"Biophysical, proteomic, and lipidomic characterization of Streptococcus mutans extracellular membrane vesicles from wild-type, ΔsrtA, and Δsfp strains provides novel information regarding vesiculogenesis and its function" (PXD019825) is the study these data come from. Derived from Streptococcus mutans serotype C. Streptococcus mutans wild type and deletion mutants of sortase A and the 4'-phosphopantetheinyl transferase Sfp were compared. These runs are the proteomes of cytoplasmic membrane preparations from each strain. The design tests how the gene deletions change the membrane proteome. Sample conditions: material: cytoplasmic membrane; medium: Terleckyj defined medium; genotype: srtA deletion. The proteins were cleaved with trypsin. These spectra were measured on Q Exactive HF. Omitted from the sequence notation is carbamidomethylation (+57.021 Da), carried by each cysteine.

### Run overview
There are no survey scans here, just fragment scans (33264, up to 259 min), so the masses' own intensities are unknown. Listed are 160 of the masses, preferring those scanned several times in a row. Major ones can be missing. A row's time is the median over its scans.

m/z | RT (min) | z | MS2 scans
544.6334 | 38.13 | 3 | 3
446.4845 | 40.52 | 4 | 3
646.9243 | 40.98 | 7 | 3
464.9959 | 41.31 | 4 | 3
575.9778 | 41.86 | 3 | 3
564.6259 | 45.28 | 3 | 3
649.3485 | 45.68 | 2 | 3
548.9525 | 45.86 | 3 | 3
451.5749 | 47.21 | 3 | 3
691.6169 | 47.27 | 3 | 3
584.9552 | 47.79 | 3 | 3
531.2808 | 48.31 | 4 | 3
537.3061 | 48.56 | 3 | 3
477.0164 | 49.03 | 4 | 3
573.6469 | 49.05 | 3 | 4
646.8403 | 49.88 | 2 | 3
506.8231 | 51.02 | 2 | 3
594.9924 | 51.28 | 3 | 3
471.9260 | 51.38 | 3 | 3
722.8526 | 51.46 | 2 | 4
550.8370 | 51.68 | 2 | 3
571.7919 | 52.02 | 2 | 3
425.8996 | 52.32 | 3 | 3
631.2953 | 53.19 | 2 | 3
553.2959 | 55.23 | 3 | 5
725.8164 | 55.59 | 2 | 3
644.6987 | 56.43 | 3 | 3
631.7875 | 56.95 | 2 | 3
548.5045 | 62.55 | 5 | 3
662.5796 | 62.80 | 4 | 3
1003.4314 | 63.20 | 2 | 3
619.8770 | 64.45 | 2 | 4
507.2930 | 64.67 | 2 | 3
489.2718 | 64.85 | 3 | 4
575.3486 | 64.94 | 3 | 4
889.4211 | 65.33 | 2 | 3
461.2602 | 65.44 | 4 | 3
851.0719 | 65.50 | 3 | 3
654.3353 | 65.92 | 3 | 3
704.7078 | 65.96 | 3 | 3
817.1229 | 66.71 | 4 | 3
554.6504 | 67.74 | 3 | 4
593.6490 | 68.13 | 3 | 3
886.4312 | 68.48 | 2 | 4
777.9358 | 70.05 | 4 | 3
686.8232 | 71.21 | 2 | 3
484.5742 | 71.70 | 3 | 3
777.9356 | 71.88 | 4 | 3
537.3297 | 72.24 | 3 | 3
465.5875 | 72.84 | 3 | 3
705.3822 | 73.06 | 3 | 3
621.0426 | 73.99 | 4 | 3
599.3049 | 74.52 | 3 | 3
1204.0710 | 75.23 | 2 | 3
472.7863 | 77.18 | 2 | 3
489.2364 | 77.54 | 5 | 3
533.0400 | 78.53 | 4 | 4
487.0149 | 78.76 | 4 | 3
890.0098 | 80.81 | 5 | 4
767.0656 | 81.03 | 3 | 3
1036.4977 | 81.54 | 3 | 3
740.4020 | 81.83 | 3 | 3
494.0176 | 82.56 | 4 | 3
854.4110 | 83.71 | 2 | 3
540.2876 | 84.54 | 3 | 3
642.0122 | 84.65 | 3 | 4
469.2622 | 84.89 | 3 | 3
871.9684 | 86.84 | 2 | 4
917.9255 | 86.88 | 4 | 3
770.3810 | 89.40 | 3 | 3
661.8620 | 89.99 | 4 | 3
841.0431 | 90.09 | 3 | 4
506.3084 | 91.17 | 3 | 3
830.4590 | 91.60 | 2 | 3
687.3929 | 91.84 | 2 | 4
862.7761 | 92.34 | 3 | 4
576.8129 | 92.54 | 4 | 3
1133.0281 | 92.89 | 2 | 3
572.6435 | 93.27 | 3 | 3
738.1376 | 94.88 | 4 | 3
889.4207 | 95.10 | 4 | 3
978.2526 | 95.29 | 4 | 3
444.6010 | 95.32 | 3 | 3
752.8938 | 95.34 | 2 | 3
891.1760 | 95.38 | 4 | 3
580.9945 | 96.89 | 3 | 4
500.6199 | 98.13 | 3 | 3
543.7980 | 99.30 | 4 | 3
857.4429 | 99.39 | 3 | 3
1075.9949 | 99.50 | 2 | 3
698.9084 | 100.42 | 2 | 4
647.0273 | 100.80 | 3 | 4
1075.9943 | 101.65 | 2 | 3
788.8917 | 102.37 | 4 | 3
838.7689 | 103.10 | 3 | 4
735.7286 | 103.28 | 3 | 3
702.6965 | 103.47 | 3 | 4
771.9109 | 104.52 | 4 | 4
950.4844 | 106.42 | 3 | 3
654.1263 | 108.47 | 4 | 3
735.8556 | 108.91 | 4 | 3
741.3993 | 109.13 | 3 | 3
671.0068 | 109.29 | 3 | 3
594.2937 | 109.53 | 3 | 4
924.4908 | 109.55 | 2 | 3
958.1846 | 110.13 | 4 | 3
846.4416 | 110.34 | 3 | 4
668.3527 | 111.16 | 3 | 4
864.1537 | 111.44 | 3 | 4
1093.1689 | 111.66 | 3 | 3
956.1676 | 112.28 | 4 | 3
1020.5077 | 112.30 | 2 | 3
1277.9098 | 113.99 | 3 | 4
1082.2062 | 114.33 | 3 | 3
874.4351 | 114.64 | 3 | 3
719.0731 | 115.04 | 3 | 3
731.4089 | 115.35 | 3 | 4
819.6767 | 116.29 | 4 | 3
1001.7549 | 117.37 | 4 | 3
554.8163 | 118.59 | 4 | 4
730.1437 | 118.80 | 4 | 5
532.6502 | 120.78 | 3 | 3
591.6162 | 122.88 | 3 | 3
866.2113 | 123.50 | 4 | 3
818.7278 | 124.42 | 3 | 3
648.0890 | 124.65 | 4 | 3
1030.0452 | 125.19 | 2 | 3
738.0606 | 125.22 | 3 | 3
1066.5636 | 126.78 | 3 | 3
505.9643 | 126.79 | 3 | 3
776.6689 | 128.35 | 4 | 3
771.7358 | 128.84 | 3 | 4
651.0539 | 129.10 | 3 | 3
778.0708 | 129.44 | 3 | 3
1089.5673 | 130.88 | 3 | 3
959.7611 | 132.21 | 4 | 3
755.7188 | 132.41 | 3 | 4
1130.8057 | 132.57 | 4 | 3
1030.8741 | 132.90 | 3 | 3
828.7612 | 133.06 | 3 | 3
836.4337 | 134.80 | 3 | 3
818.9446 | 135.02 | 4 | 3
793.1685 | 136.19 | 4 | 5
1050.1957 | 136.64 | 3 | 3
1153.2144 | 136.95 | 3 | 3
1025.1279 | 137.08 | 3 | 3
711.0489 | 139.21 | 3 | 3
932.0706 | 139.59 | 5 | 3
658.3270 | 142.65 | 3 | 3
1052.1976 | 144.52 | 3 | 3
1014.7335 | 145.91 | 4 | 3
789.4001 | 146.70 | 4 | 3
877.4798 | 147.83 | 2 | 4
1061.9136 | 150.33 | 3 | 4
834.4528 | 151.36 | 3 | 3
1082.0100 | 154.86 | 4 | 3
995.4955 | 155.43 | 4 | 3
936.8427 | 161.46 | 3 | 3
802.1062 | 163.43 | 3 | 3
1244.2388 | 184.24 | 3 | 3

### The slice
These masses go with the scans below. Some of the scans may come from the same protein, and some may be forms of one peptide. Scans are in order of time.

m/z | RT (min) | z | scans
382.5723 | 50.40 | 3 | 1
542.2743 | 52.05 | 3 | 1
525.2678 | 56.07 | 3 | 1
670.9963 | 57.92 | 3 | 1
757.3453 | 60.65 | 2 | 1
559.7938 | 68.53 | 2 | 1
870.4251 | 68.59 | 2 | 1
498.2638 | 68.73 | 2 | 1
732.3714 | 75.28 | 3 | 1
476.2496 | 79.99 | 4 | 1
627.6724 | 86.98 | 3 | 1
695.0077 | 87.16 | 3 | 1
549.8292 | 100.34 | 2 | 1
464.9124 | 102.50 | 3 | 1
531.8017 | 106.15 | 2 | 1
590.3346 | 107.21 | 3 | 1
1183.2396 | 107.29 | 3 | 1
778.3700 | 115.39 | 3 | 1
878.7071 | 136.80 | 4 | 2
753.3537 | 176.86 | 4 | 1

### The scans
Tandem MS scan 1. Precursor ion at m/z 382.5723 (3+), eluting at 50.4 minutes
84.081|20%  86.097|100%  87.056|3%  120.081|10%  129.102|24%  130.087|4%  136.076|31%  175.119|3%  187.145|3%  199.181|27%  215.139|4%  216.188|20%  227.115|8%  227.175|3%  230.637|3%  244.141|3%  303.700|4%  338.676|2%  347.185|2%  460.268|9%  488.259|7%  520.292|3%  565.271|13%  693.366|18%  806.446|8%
Ions assigned: 175.119: y1 | 565.271: y4 | 693.366: y5 | 347.185: y5 2+ | 806.446: y6 | 460.268: y7 2+ | 227.175: b2 | 338.676: y5-NH3 2+ | 199.181: a2 | 84.081: imm. K-NH3 | 86.097: imm. L/I | 87.056: imm. N | 120.081: imm. F
Candidates:
1. LILLKENFR (almost certain)

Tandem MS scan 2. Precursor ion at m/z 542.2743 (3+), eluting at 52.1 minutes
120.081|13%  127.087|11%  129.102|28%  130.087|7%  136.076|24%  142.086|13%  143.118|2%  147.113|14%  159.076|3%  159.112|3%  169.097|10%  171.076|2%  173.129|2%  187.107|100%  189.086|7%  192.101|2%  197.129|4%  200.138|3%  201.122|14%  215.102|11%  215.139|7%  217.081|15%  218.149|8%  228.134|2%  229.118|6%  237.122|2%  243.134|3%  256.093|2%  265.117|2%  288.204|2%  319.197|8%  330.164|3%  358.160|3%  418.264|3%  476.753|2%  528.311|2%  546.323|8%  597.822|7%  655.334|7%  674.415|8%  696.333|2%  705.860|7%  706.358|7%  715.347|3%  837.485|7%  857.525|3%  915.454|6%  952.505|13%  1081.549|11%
Ions assigned: 147.113: y1 | 218.149: y2 | 319.197: y3 | 418.264: y4 | 546.323: y5 | 674.415: y6 | 837.485: y7 | 952.505: y8 | 476.753: y8 2+ | 1081.549: y9 | 597.822: y10 2+ | 655.334: y11 2+ | 705.860: y12 2+ | 215.102: b2 | 129.102: y1-H2O | 130.087: y1-NH3 | 200.138: y2-H2O | 201.122: y2-NH3 | 528.311: y5-H2O | 187.107: a2 | 189.086: TD-CO internal | 215.139: LE-CO internal | 217.081: TD internal | 228.134: QV internal | 229.118: DL internal | 243.134: LE internal | 330.164: TDL internal | 358.160: DLE internal | 136.076: imm. Y | 706.358: y12 2+ iso1
Candidates:
1. DVTDLEDYKQVTAK (almost certain)

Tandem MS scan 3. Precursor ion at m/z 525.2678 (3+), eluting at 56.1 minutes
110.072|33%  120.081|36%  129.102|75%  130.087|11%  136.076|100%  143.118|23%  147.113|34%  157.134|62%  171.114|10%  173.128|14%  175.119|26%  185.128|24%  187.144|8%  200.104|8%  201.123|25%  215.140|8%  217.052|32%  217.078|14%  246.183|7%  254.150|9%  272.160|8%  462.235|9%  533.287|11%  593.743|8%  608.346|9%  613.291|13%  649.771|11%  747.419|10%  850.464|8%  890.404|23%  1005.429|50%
Ions assigned: none
Candidates: unassigned

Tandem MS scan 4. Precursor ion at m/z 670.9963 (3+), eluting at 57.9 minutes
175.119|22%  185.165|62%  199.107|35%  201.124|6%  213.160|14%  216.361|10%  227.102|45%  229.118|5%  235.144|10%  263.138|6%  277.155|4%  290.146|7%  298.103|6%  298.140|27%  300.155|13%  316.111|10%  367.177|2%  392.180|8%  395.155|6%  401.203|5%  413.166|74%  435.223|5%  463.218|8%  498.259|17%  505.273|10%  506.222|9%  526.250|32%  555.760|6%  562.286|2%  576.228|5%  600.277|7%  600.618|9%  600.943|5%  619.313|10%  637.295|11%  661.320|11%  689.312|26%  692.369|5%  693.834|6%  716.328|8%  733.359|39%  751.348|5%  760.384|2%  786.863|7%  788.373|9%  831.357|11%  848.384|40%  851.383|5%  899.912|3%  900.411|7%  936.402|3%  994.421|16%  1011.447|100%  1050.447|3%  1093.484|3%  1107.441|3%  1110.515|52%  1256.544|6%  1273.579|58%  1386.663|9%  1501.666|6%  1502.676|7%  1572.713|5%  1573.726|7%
Ions assigned: 175.119: y1 | 290.146: y2 | 505.273: y4 | 619.313: y5 | 733.359: y6 | 367.177: y6 2+ | 848.384: y7 | 1011.447: y8 | 506.222: y8 2+ | 1110.515: y9 | 555.760: y9 2+ | 1273.579: y10 | 637.295: y10 2+ | 1386.663: y11 | 693.834: y11 2+ | 751.348: y12 2+ | 1572.713: y13 | 786.863: y13 2+ | 851.383: y14 2+ | 899.912: y15 2+ | 600.277: y15 3+ | 213.160: b2 | 716.328: y6-NH3 | 831.357: y7-NH3 | 994.421: y8-NH3 | 1093.484: y9-NH3 | 1256.544: y10-NH3 | 185.165: a2 | 199.107: PE-CO internal | 201.124: DI-CO internal | 227.102: PE internal | 229.118: DI internal | 235.144: YV-CO internal | 263.138: YV internal | 277.155: IY internal | 298.103: EAD-H2O internal | 298.140: PEA internal | 300.155: ADI internal | 316.111: EAD internal | 392.180: DIY internal | 413.166: PEAD internal | 463.218: ADIY internal | 526.250: PEADI internal | 689.312: PEADIY internal | 1573.726: y13 iso1
Candidates:
1. VLPEADIYVYDNNSKDR (almost certain)

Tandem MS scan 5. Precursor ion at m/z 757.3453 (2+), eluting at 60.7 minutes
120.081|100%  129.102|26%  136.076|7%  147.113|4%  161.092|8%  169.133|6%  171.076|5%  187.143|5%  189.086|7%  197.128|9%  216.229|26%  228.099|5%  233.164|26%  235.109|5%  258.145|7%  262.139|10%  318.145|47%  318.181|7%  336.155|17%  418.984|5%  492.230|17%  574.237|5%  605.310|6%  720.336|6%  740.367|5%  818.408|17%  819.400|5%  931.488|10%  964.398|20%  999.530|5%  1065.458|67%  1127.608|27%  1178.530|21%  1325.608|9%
Ions assigned: 147.113: y1 | 262.139: y2 | 492.230: y4 | 605.310: y5 | 720.336: y6 | 964.398: y8 | 1065.458: y9 | 1178.530: y10 | 1325.608: y11 | 189.086: b2 | 336.155: b3 | 129.102: y1-H2O | 171.076: b2-H2O | 318.145: b3-H2O | 161.092: a2 | 235.109: SF internal | 120.081: imm. F
Candidates:
1. TSFITDEDLTEDK (almost certain)

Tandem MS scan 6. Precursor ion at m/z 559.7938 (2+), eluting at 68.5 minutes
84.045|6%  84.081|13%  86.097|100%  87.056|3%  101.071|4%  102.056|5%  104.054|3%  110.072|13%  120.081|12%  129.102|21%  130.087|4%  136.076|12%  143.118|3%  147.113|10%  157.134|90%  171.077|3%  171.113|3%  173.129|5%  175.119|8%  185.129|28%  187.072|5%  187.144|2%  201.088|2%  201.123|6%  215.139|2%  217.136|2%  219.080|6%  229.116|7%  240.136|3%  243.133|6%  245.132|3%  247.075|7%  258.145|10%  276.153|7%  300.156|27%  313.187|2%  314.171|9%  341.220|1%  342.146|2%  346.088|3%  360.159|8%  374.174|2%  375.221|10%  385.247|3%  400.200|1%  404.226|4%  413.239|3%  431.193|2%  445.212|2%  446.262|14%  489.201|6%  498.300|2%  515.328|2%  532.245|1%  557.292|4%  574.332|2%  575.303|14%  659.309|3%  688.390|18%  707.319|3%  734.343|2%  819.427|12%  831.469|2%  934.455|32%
Ions assigned: 147.113: y1 | 276.153: y2 | 375.221: y3 | 446.262: y4 | 575.303: y5 | 688.390: y6 | 819.427: y7 | 934.455: y8 | 185.129: b2 | 300.156: b3 | 431.193: b4 | 129.102: y1-H2O | 130.087: y1-NH3 | 258.145: y2-H2O | 557.292: y5-H2O | 157.134: a2 | 143.118: AV-CO internal | 171.113: AV internal | 201.088: EA internal | 201.123: LD-CO internal | 215.139: LE-CO internal | 217.136: ML-CO internal | 219.080: DM-CO internal | 229.116: LD internal | 243.133: LE internal | 245.132: ML internal | 247.075: DM internal | 314.171: LEA internal | 360.159: LDM internal | 374.174: MLE internal | 413.239: LEAV internal | 445.212: MLEA internal | 489.201: DMLE internal | 84.045: imm. E-H2O | 84.081: imm. K-NH3 | 86.097: imm. L/I | 102.056: imm. E | 104.054: imm. M
Candidates:
1. ALDMLEAVEK (almost certain)

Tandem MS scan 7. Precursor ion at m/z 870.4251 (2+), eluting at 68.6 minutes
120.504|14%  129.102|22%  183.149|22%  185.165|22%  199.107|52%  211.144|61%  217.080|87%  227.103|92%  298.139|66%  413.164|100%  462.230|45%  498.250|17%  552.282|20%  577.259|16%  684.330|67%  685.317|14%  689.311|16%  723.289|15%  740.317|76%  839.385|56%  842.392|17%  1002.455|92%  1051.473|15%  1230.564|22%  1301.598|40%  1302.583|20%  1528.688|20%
Against scan 4, the neutral mass is about 271.13 Da lighter. Moved by the same mass: scan 4's y6 to 462.230 (y4 here), y7 to 577.259 (y5 here), y8 to 740.317 (y6 here), y9 to 839.385 (y7 here), y10 to 1002.455 (y8 here).
Ions assigned: 462.230: y4 | 577.259: y5 | 740.317: y6 | 839.385: y7 | 1002.455: y8 | 1230.564: y10 | 1301.598: y11 | 129.102: y1-H2O | 723.289: y6-NH3 | 185.165: a2 | 298.139: PEA internal | 413.164: PEAD internal | 689.311: PEADIY internal
Candidates:
1. VLPEADIYVYDNNSK (almost certain)

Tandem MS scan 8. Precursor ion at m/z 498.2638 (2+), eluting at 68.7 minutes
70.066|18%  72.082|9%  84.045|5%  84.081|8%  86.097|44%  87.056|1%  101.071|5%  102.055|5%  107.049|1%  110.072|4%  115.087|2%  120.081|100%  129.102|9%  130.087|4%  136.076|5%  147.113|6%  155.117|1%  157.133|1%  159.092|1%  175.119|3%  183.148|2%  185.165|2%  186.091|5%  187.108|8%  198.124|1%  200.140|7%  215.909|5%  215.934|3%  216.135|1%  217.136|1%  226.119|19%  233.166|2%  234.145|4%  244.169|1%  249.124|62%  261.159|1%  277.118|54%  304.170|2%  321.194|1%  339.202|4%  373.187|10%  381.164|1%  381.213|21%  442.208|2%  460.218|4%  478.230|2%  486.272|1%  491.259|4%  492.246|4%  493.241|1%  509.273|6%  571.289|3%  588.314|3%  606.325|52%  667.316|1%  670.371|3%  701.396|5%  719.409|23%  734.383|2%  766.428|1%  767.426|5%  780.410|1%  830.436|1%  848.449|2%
Ions assigned: 147.113: y1 | 234.145: y2 | 381.213: y3 | 509.273: y4 | 606.325: y5 | 719.409: y6 | 848.449: y7 | 277.118: b2 | 129.102: y1-H2O | 130.087: y1-NH3 | 216.135: y2-H2O | 491.259: y4-H2O | 492.246: y4-NH3 | 588.314: y5-H2O | 701.396: y6-H2O | 830.436: y7-H2O | 249.124: a2 | 198.124: PQ-CO internal | 226.119: PQ internal | 339.202: LPQ internal | 373.187: PQF internal | 460.218: PQFS internal | 486.272: LPQF internal | 70.066: imm. P | 84.045: imm. E-H2O | 84.081: imm. K-NH3 | 86.097: imm. L/I | 101.071: imm. Q | 102.055: imm. E | 120.081: imm. F
Candidates:
1. FELPQFSK (almost certain)

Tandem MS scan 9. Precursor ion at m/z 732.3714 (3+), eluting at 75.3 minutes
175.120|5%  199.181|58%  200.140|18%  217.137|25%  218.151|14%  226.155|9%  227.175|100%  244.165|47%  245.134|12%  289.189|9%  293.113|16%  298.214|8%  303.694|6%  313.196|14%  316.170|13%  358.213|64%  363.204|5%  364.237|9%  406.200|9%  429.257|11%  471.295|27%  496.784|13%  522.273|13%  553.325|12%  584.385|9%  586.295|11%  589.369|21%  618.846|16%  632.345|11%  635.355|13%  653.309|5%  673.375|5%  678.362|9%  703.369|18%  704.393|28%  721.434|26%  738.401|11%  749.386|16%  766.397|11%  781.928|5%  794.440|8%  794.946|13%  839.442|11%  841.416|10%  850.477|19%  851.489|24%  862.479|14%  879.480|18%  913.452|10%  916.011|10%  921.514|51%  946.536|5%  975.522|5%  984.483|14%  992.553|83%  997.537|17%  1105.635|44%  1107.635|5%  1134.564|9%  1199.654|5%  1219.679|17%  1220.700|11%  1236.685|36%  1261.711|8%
Ions assigned: none
Candidates: not identified
Several fragments fit a peptide of similar m/z: LLMLAAEHILNPK (2+, m/z 731.93): 227.175: b2 | 244.165: y2 | 358.213: b3 | 471.295: y4 | 721.434: y6 | 850.477: y7 | 879.480: b8 | 921.514: y8 | 992.553: b9 | 1105.635: y10 | 1219.679: b11 | 1236.685: y11

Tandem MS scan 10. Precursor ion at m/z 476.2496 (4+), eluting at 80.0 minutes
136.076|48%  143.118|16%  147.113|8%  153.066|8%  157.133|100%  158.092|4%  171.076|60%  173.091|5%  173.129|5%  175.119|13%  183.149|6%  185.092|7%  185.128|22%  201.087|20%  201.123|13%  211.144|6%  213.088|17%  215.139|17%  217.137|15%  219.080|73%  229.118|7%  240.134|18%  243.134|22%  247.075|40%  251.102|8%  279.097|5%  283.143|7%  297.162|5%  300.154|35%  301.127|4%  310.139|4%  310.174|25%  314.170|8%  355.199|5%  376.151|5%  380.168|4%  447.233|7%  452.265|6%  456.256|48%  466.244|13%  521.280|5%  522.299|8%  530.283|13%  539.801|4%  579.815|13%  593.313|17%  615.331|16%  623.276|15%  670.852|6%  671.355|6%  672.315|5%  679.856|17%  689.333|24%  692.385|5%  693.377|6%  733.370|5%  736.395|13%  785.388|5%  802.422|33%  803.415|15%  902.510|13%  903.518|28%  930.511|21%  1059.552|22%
Relative to scan 6, the neutral mass is about 783.40 Da heavier. Recurring here: that scan's b2, b3 and y1. Shifted by that mass: that scan's y2 to 1059.552 (y8 here).
Ions assigned: 147.113: y1 | 310.174: y2 | 447.233: y3 | 689.333: y5 | 802.422: y6 | 930.511: y7 | 1059.552: y8 | 530.283: y8 2+ | 579.815: y9 2+ | 615.331: y10 2+ | 679.856: y11 2+ | 736.395: y12 2+ | 185.128: b2 | 300.154: b3 | 672.315: y5-NH3 | 785.388: y6-NH3 | 521.280: y8-H2O 2+ | 670.852: y11-H2O 2+ | 157.133: a2 | 173.091: EA-CO internal | 201.087: EA internal | 201.123: LD-CO internal | 215.139: LE-CO internal | 219.080: DM-CO internal | 229.118: LD internal | 243.134: LE internal | 247.075: DM internal | 301.127: HY internal | 314.170: LEA internal | 380.168: NQH internal | 136.076: imm. Y | 671.355: y11-H2O 2+ iso1
Candidates:
1. ALDMLEAVEKLNQHYK (almost certain)

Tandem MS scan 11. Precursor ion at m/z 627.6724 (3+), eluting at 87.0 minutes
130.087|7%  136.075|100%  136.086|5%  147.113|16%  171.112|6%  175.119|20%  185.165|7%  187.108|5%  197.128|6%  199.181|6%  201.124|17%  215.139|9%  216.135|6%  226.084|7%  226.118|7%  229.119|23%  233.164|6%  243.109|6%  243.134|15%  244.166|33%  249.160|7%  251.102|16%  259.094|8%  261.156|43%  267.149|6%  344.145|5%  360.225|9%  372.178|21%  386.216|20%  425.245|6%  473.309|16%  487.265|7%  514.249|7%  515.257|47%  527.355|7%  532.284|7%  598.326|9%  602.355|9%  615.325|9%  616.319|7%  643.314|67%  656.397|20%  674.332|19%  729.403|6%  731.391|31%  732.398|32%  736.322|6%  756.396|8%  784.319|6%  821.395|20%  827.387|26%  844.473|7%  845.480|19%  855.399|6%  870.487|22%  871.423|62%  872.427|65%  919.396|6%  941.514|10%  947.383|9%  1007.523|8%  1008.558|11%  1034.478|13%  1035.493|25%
Ions assigned: 147.113: y1 | 244.166: y2 | 527.355: y5 | 656.397: y6 | 870.487: y8 | 941.514: y9 | 598.326: b5 | 827.387: b7 | 130.087: y1-NH3 | 199.181: a2
Candidates:
1. ILENQNDLADVEVALPK (highly likely)
Probably mixed in: RSAAEQIDYIEELVNK (3+, m/z 626.66): 261.156: y2 | 360.225: y3 | 386.216: b4 | 473.309: y4 | 515.257: b5 | 643.314: b6 | 731.391: y6 | 756.396: b7 | 844.473: y7 | 871.423: b8

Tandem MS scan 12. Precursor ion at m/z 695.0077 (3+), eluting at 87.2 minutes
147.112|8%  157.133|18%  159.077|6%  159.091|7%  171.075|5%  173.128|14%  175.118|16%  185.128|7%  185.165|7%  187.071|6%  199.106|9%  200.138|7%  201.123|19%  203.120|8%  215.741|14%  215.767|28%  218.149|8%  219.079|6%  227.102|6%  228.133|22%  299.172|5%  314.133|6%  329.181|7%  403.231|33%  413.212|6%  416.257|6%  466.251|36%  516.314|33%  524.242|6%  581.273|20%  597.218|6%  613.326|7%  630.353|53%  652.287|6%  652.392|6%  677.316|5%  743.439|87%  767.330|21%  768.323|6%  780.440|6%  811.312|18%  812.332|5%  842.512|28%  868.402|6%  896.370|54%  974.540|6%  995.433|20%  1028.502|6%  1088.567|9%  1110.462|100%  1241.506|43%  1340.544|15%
Ions assigned: 147.112: y1 | 218.149: y2 | 403.231: y4 | 516.314: y5 | 630.353: y6 | 743.439: y7 | 842.512: y8 | 1088.567: y10 | 187.071: b2 | 524.242: b5 | 581.273: b6 | 767.330: b8 | 896.370: b9 | 995.433: b10 | 1110.462: b11 | 1241.506: b12 | 200.138: y2-H2O | 201.123: y2-NH3 | 329.181: y3-NH3 | 613.326: y6-NH3 | 159.077: a2 | 157.133: AI-CO internal | 185.128: AI internal | 228.133: IN internal | 299.172: IGQ internal | 413.212: NIGQ internal
Candidates:
1. DAISHGADEVDMVINIGQAK (almost certain)

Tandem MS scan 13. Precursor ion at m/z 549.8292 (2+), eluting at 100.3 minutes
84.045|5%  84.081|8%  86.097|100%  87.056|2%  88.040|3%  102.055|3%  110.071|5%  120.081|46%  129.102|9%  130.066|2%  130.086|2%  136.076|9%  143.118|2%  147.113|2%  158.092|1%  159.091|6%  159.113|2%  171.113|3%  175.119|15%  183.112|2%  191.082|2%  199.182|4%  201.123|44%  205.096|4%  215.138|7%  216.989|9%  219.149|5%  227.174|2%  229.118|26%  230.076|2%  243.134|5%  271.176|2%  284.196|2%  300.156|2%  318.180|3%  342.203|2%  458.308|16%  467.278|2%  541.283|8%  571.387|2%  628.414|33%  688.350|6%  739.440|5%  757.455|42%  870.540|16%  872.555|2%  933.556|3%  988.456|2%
Ions assigned: 175.119: y1 | 458.308: y4 | 571.387: y5 | 628.414: y6 | 757.455: y7 | 870.540: y8 | 229.118: b2 | 342.203: b3 | 158.092: y1-NH3 | 271.176: y2-NH3 | 739.440: y7-H2O | 88.040: a1 | 201.123: a2 | 143.118: GI-CO internal | 171.113: GI internal | 199.182: LI-CO internal | 215.138: IE-CO internal | 227.174: LI internal | 243.134: IE internal | 284.196: IGL internal | 300.156: IEG internal | 84.045: imm. E-H2O | 86.097: imm. L/I | 102.055: imm. E
Candidates:
1. DLIEGIGLLR (almost certain)

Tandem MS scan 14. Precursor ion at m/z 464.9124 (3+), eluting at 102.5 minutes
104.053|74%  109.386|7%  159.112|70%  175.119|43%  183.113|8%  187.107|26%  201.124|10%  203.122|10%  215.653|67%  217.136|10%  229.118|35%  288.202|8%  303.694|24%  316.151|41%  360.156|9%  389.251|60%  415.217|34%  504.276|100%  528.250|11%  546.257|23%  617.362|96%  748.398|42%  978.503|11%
Ions assigned: 175.119: y1 | 288.202: y2 | 389.251: y3 | 504.276: y4 | 617.362: y5 | 748.398: y6 | 978.503: y8 | 187.107: b2 | 316.151: b3 | 415.217: b4 | 546.257: b5 | 528.250: b5-H2O | 159.112: a2 | 201.124: VE-CO internal | 229.118: VE internal | 360.156: EVM internal | 104.053: imm. M
Candidates:
1. SVEVMVMLDTLR (almost certain)

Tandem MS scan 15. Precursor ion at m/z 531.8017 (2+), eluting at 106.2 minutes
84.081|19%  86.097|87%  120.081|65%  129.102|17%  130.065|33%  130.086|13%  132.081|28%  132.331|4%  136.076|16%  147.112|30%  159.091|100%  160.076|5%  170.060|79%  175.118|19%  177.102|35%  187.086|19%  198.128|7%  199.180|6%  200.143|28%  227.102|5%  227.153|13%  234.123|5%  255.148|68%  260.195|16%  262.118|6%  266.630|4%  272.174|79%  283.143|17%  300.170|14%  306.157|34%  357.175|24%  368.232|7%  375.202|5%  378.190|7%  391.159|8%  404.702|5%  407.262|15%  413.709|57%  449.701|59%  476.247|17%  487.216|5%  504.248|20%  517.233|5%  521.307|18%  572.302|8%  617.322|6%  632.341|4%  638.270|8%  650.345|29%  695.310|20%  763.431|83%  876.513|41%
Ions assigned: 147.112: y1 | 260.195: y2 | 407.262: y3 | 521.307: y4 | 650.345: y5 | 763.431: y6 | 876.513: y7 | 300.170: b2 | 129.102: y1-H2O | 130.086: y1-NH3 | 632.341: y5-H2O | 272.174: a2 | 234.123: NF-CO internal | 262.118: NF internal | 357.175: LEN internal | 375.202: NFL internal | 391.159: ENF internal | 84.081: imm. K-NH3 | 86.097: imm. L/I | 120.081: imm. F | 159.091: imm. W
Candidates:
1. WLLENFLK (almost certain)

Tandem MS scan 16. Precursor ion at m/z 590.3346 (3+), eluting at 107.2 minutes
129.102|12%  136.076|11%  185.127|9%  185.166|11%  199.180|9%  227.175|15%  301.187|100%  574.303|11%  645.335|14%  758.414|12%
Ions assigned: 301.187: y3 | 574.303: y6 | 645.335: y7 | 758.414: y8 | 227.175: b2 | 129.102: y1-H2O | 199.180: a2 | 185.127: LA internal
Candidates:
1. LLLVETGGEVLAAAMPGK (highly likely)

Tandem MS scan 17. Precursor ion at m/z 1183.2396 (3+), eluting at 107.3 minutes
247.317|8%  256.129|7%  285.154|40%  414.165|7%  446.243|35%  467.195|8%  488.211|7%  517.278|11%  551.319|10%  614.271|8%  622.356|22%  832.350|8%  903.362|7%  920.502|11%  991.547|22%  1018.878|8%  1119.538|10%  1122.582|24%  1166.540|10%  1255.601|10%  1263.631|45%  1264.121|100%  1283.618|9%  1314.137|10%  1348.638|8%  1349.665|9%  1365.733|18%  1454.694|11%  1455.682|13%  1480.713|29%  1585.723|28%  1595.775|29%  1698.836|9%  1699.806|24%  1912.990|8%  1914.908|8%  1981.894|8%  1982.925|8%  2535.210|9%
Ions assigned: none
Candidates: no reliable match

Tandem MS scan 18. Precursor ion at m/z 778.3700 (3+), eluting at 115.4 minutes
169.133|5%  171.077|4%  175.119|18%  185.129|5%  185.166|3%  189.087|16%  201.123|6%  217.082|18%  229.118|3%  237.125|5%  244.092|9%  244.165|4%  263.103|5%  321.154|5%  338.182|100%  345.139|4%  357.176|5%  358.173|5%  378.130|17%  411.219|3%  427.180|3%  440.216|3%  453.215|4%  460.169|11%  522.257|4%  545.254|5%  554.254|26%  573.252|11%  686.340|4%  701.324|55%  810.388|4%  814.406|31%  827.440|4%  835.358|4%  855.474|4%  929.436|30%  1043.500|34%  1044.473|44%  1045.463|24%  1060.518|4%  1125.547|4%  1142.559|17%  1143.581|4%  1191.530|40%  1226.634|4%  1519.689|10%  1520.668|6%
Ions assigned: 175.119: y1 | 338.182: y2 | 453.215: y3 | 554.254: y4 | 701.324: y5 | 814.406: y6 | 929.436: y7 | 1044.473: y8 | 1191.530: y9 | 217.082: b2 | 345.139: b3 | 460.169: b4 | 573.252: b5 | 686.340: b6 | 1043.500: b9 | 522.257: b9 2+ | 1142.559: b10 | 1519.689: b13 | 321.154: y2-NH3 | 1125.547: b10-NH3 | 189.087: a2 | 545.254: a5 | 201.123: DL-CO internal | 229.118: DL internal | 244.092: QD internal | 263.103: FD internal | 357.176: QDL internal | 358.173: KND internal | 378.130: FDD internal
Candidates:
1. SEQDLLKNDVFDDLFTDYR (almost certain)

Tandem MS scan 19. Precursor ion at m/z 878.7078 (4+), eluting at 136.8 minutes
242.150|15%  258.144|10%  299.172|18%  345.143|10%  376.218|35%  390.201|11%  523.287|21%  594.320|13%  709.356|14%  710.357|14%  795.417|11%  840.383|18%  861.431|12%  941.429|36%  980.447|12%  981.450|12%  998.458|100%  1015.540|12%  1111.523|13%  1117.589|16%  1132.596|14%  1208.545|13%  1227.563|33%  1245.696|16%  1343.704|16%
Ions assigned: 376.218: y3 | 523.287: y4 | 594.320: y5 | 709.356: y6 | 840.383: y7 | 941.429: y8 | 998.458: y9 | 1132.596: b10 | 1245.696: b11 | 795.417: b14 2+ | 258.144: y2-NH3 | 980.447: y9-H2O | 981.450: y9-NH3 | 1208.545: y11-H2O | 242.150: QL internal | 299.172: GLQ internal
Candidates:
1. LTNDTALKQFLSEQLLGLQTADIGTMDAFTQK (highly likely)

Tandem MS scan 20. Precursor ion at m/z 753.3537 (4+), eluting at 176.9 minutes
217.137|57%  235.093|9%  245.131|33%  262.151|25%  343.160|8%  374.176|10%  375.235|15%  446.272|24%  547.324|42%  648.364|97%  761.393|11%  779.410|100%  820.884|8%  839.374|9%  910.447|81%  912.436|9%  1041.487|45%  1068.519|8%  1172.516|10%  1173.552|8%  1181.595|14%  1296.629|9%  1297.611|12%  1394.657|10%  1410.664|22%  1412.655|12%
Ions assigned: 262.151: y2 | 375.235: y3 | 446.272: y4 | 547.324: y5 | 648.364: y6 | 779.410: y7 | 910.447: y8 | 1041.487: y9 | 1172.516: y10 | 245.131: b2 | 374.176: b3 | 1068.519: b9 | 1181.595: b10 | 1296.629: b11 | 1410.664: b12 | 761.393: y7-H2O | 217.137: a2 | 343.160: IDN internal
Candidates:
1. IMEAEIIHMIDNIDAEMMMMTTALSR (almost certain)

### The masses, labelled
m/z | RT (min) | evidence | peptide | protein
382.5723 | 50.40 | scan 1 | LILLKENFR | addA
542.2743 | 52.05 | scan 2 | DVTDLEDYKQVTAK | addA
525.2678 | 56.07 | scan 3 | unknown | -
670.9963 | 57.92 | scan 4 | VLPEADIYVYDNNSKDR | Uncharacterized protein (Q8KZ89)
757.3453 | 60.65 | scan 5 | TSFITDEDLTEDK | addA
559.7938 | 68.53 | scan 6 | ALDMLEAVEK | addA
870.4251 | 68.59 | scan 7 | VLPEADIYVYDNNSK | Uncharacterized protein (Q8KZ89)
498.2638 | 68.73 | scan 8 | FELPQFSK | addA
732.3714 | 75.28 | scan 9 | unknown | -
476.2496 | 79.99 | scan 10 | ALDMLEAVEKLNQHYK | addA
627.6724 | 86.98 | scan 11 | ILENQNDLADVEVALPK | addA
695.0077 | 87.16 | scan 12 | DAISHGADEVDMVINIGQAK | deoC
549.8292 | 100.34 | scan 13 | DLIEGIGLLR | uvrC
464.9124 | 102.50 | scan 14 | SVEVMVMLDTLR | addA
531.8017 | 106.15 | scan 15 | WLLENFLK | addA
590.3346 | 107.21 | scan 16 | LLLVETGGEVLAAAMPGK | pgsA
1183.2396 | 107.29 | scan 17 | unknown | -
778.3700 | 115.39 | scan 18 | SEQDLLKNDVFDDLFTDYR | addA
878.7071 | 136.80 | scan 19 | LTNDTALKQFLSEQLLGLQTADIGTMDAFTQK | addA
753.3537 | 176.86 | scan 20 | IMEAEIIHMIDNIDAEMMMMTTALSR | 3'-5' exoribonuclease YhaM family protein (A0AAX1K0H1)

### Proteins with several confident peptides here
- Scans 1, 2, 5, 6, 8, 10, 11, 14, 15, 18 and 19: 11 peptides of ATP-dependent helicase/nuclease subunit A (addA, Q8DT76). These scans cover residues 101-132, 154-172, 217-224, 256-269, 472-480, 614-625, 771-787, 946-958, 985-1000 and 1040-1047 of its 1212 residues.
- Scans 4 and 7: 2 peptides of Uncharacterized protein (Q8KZ89). These scans cover residues 28-44 of its 312 residues.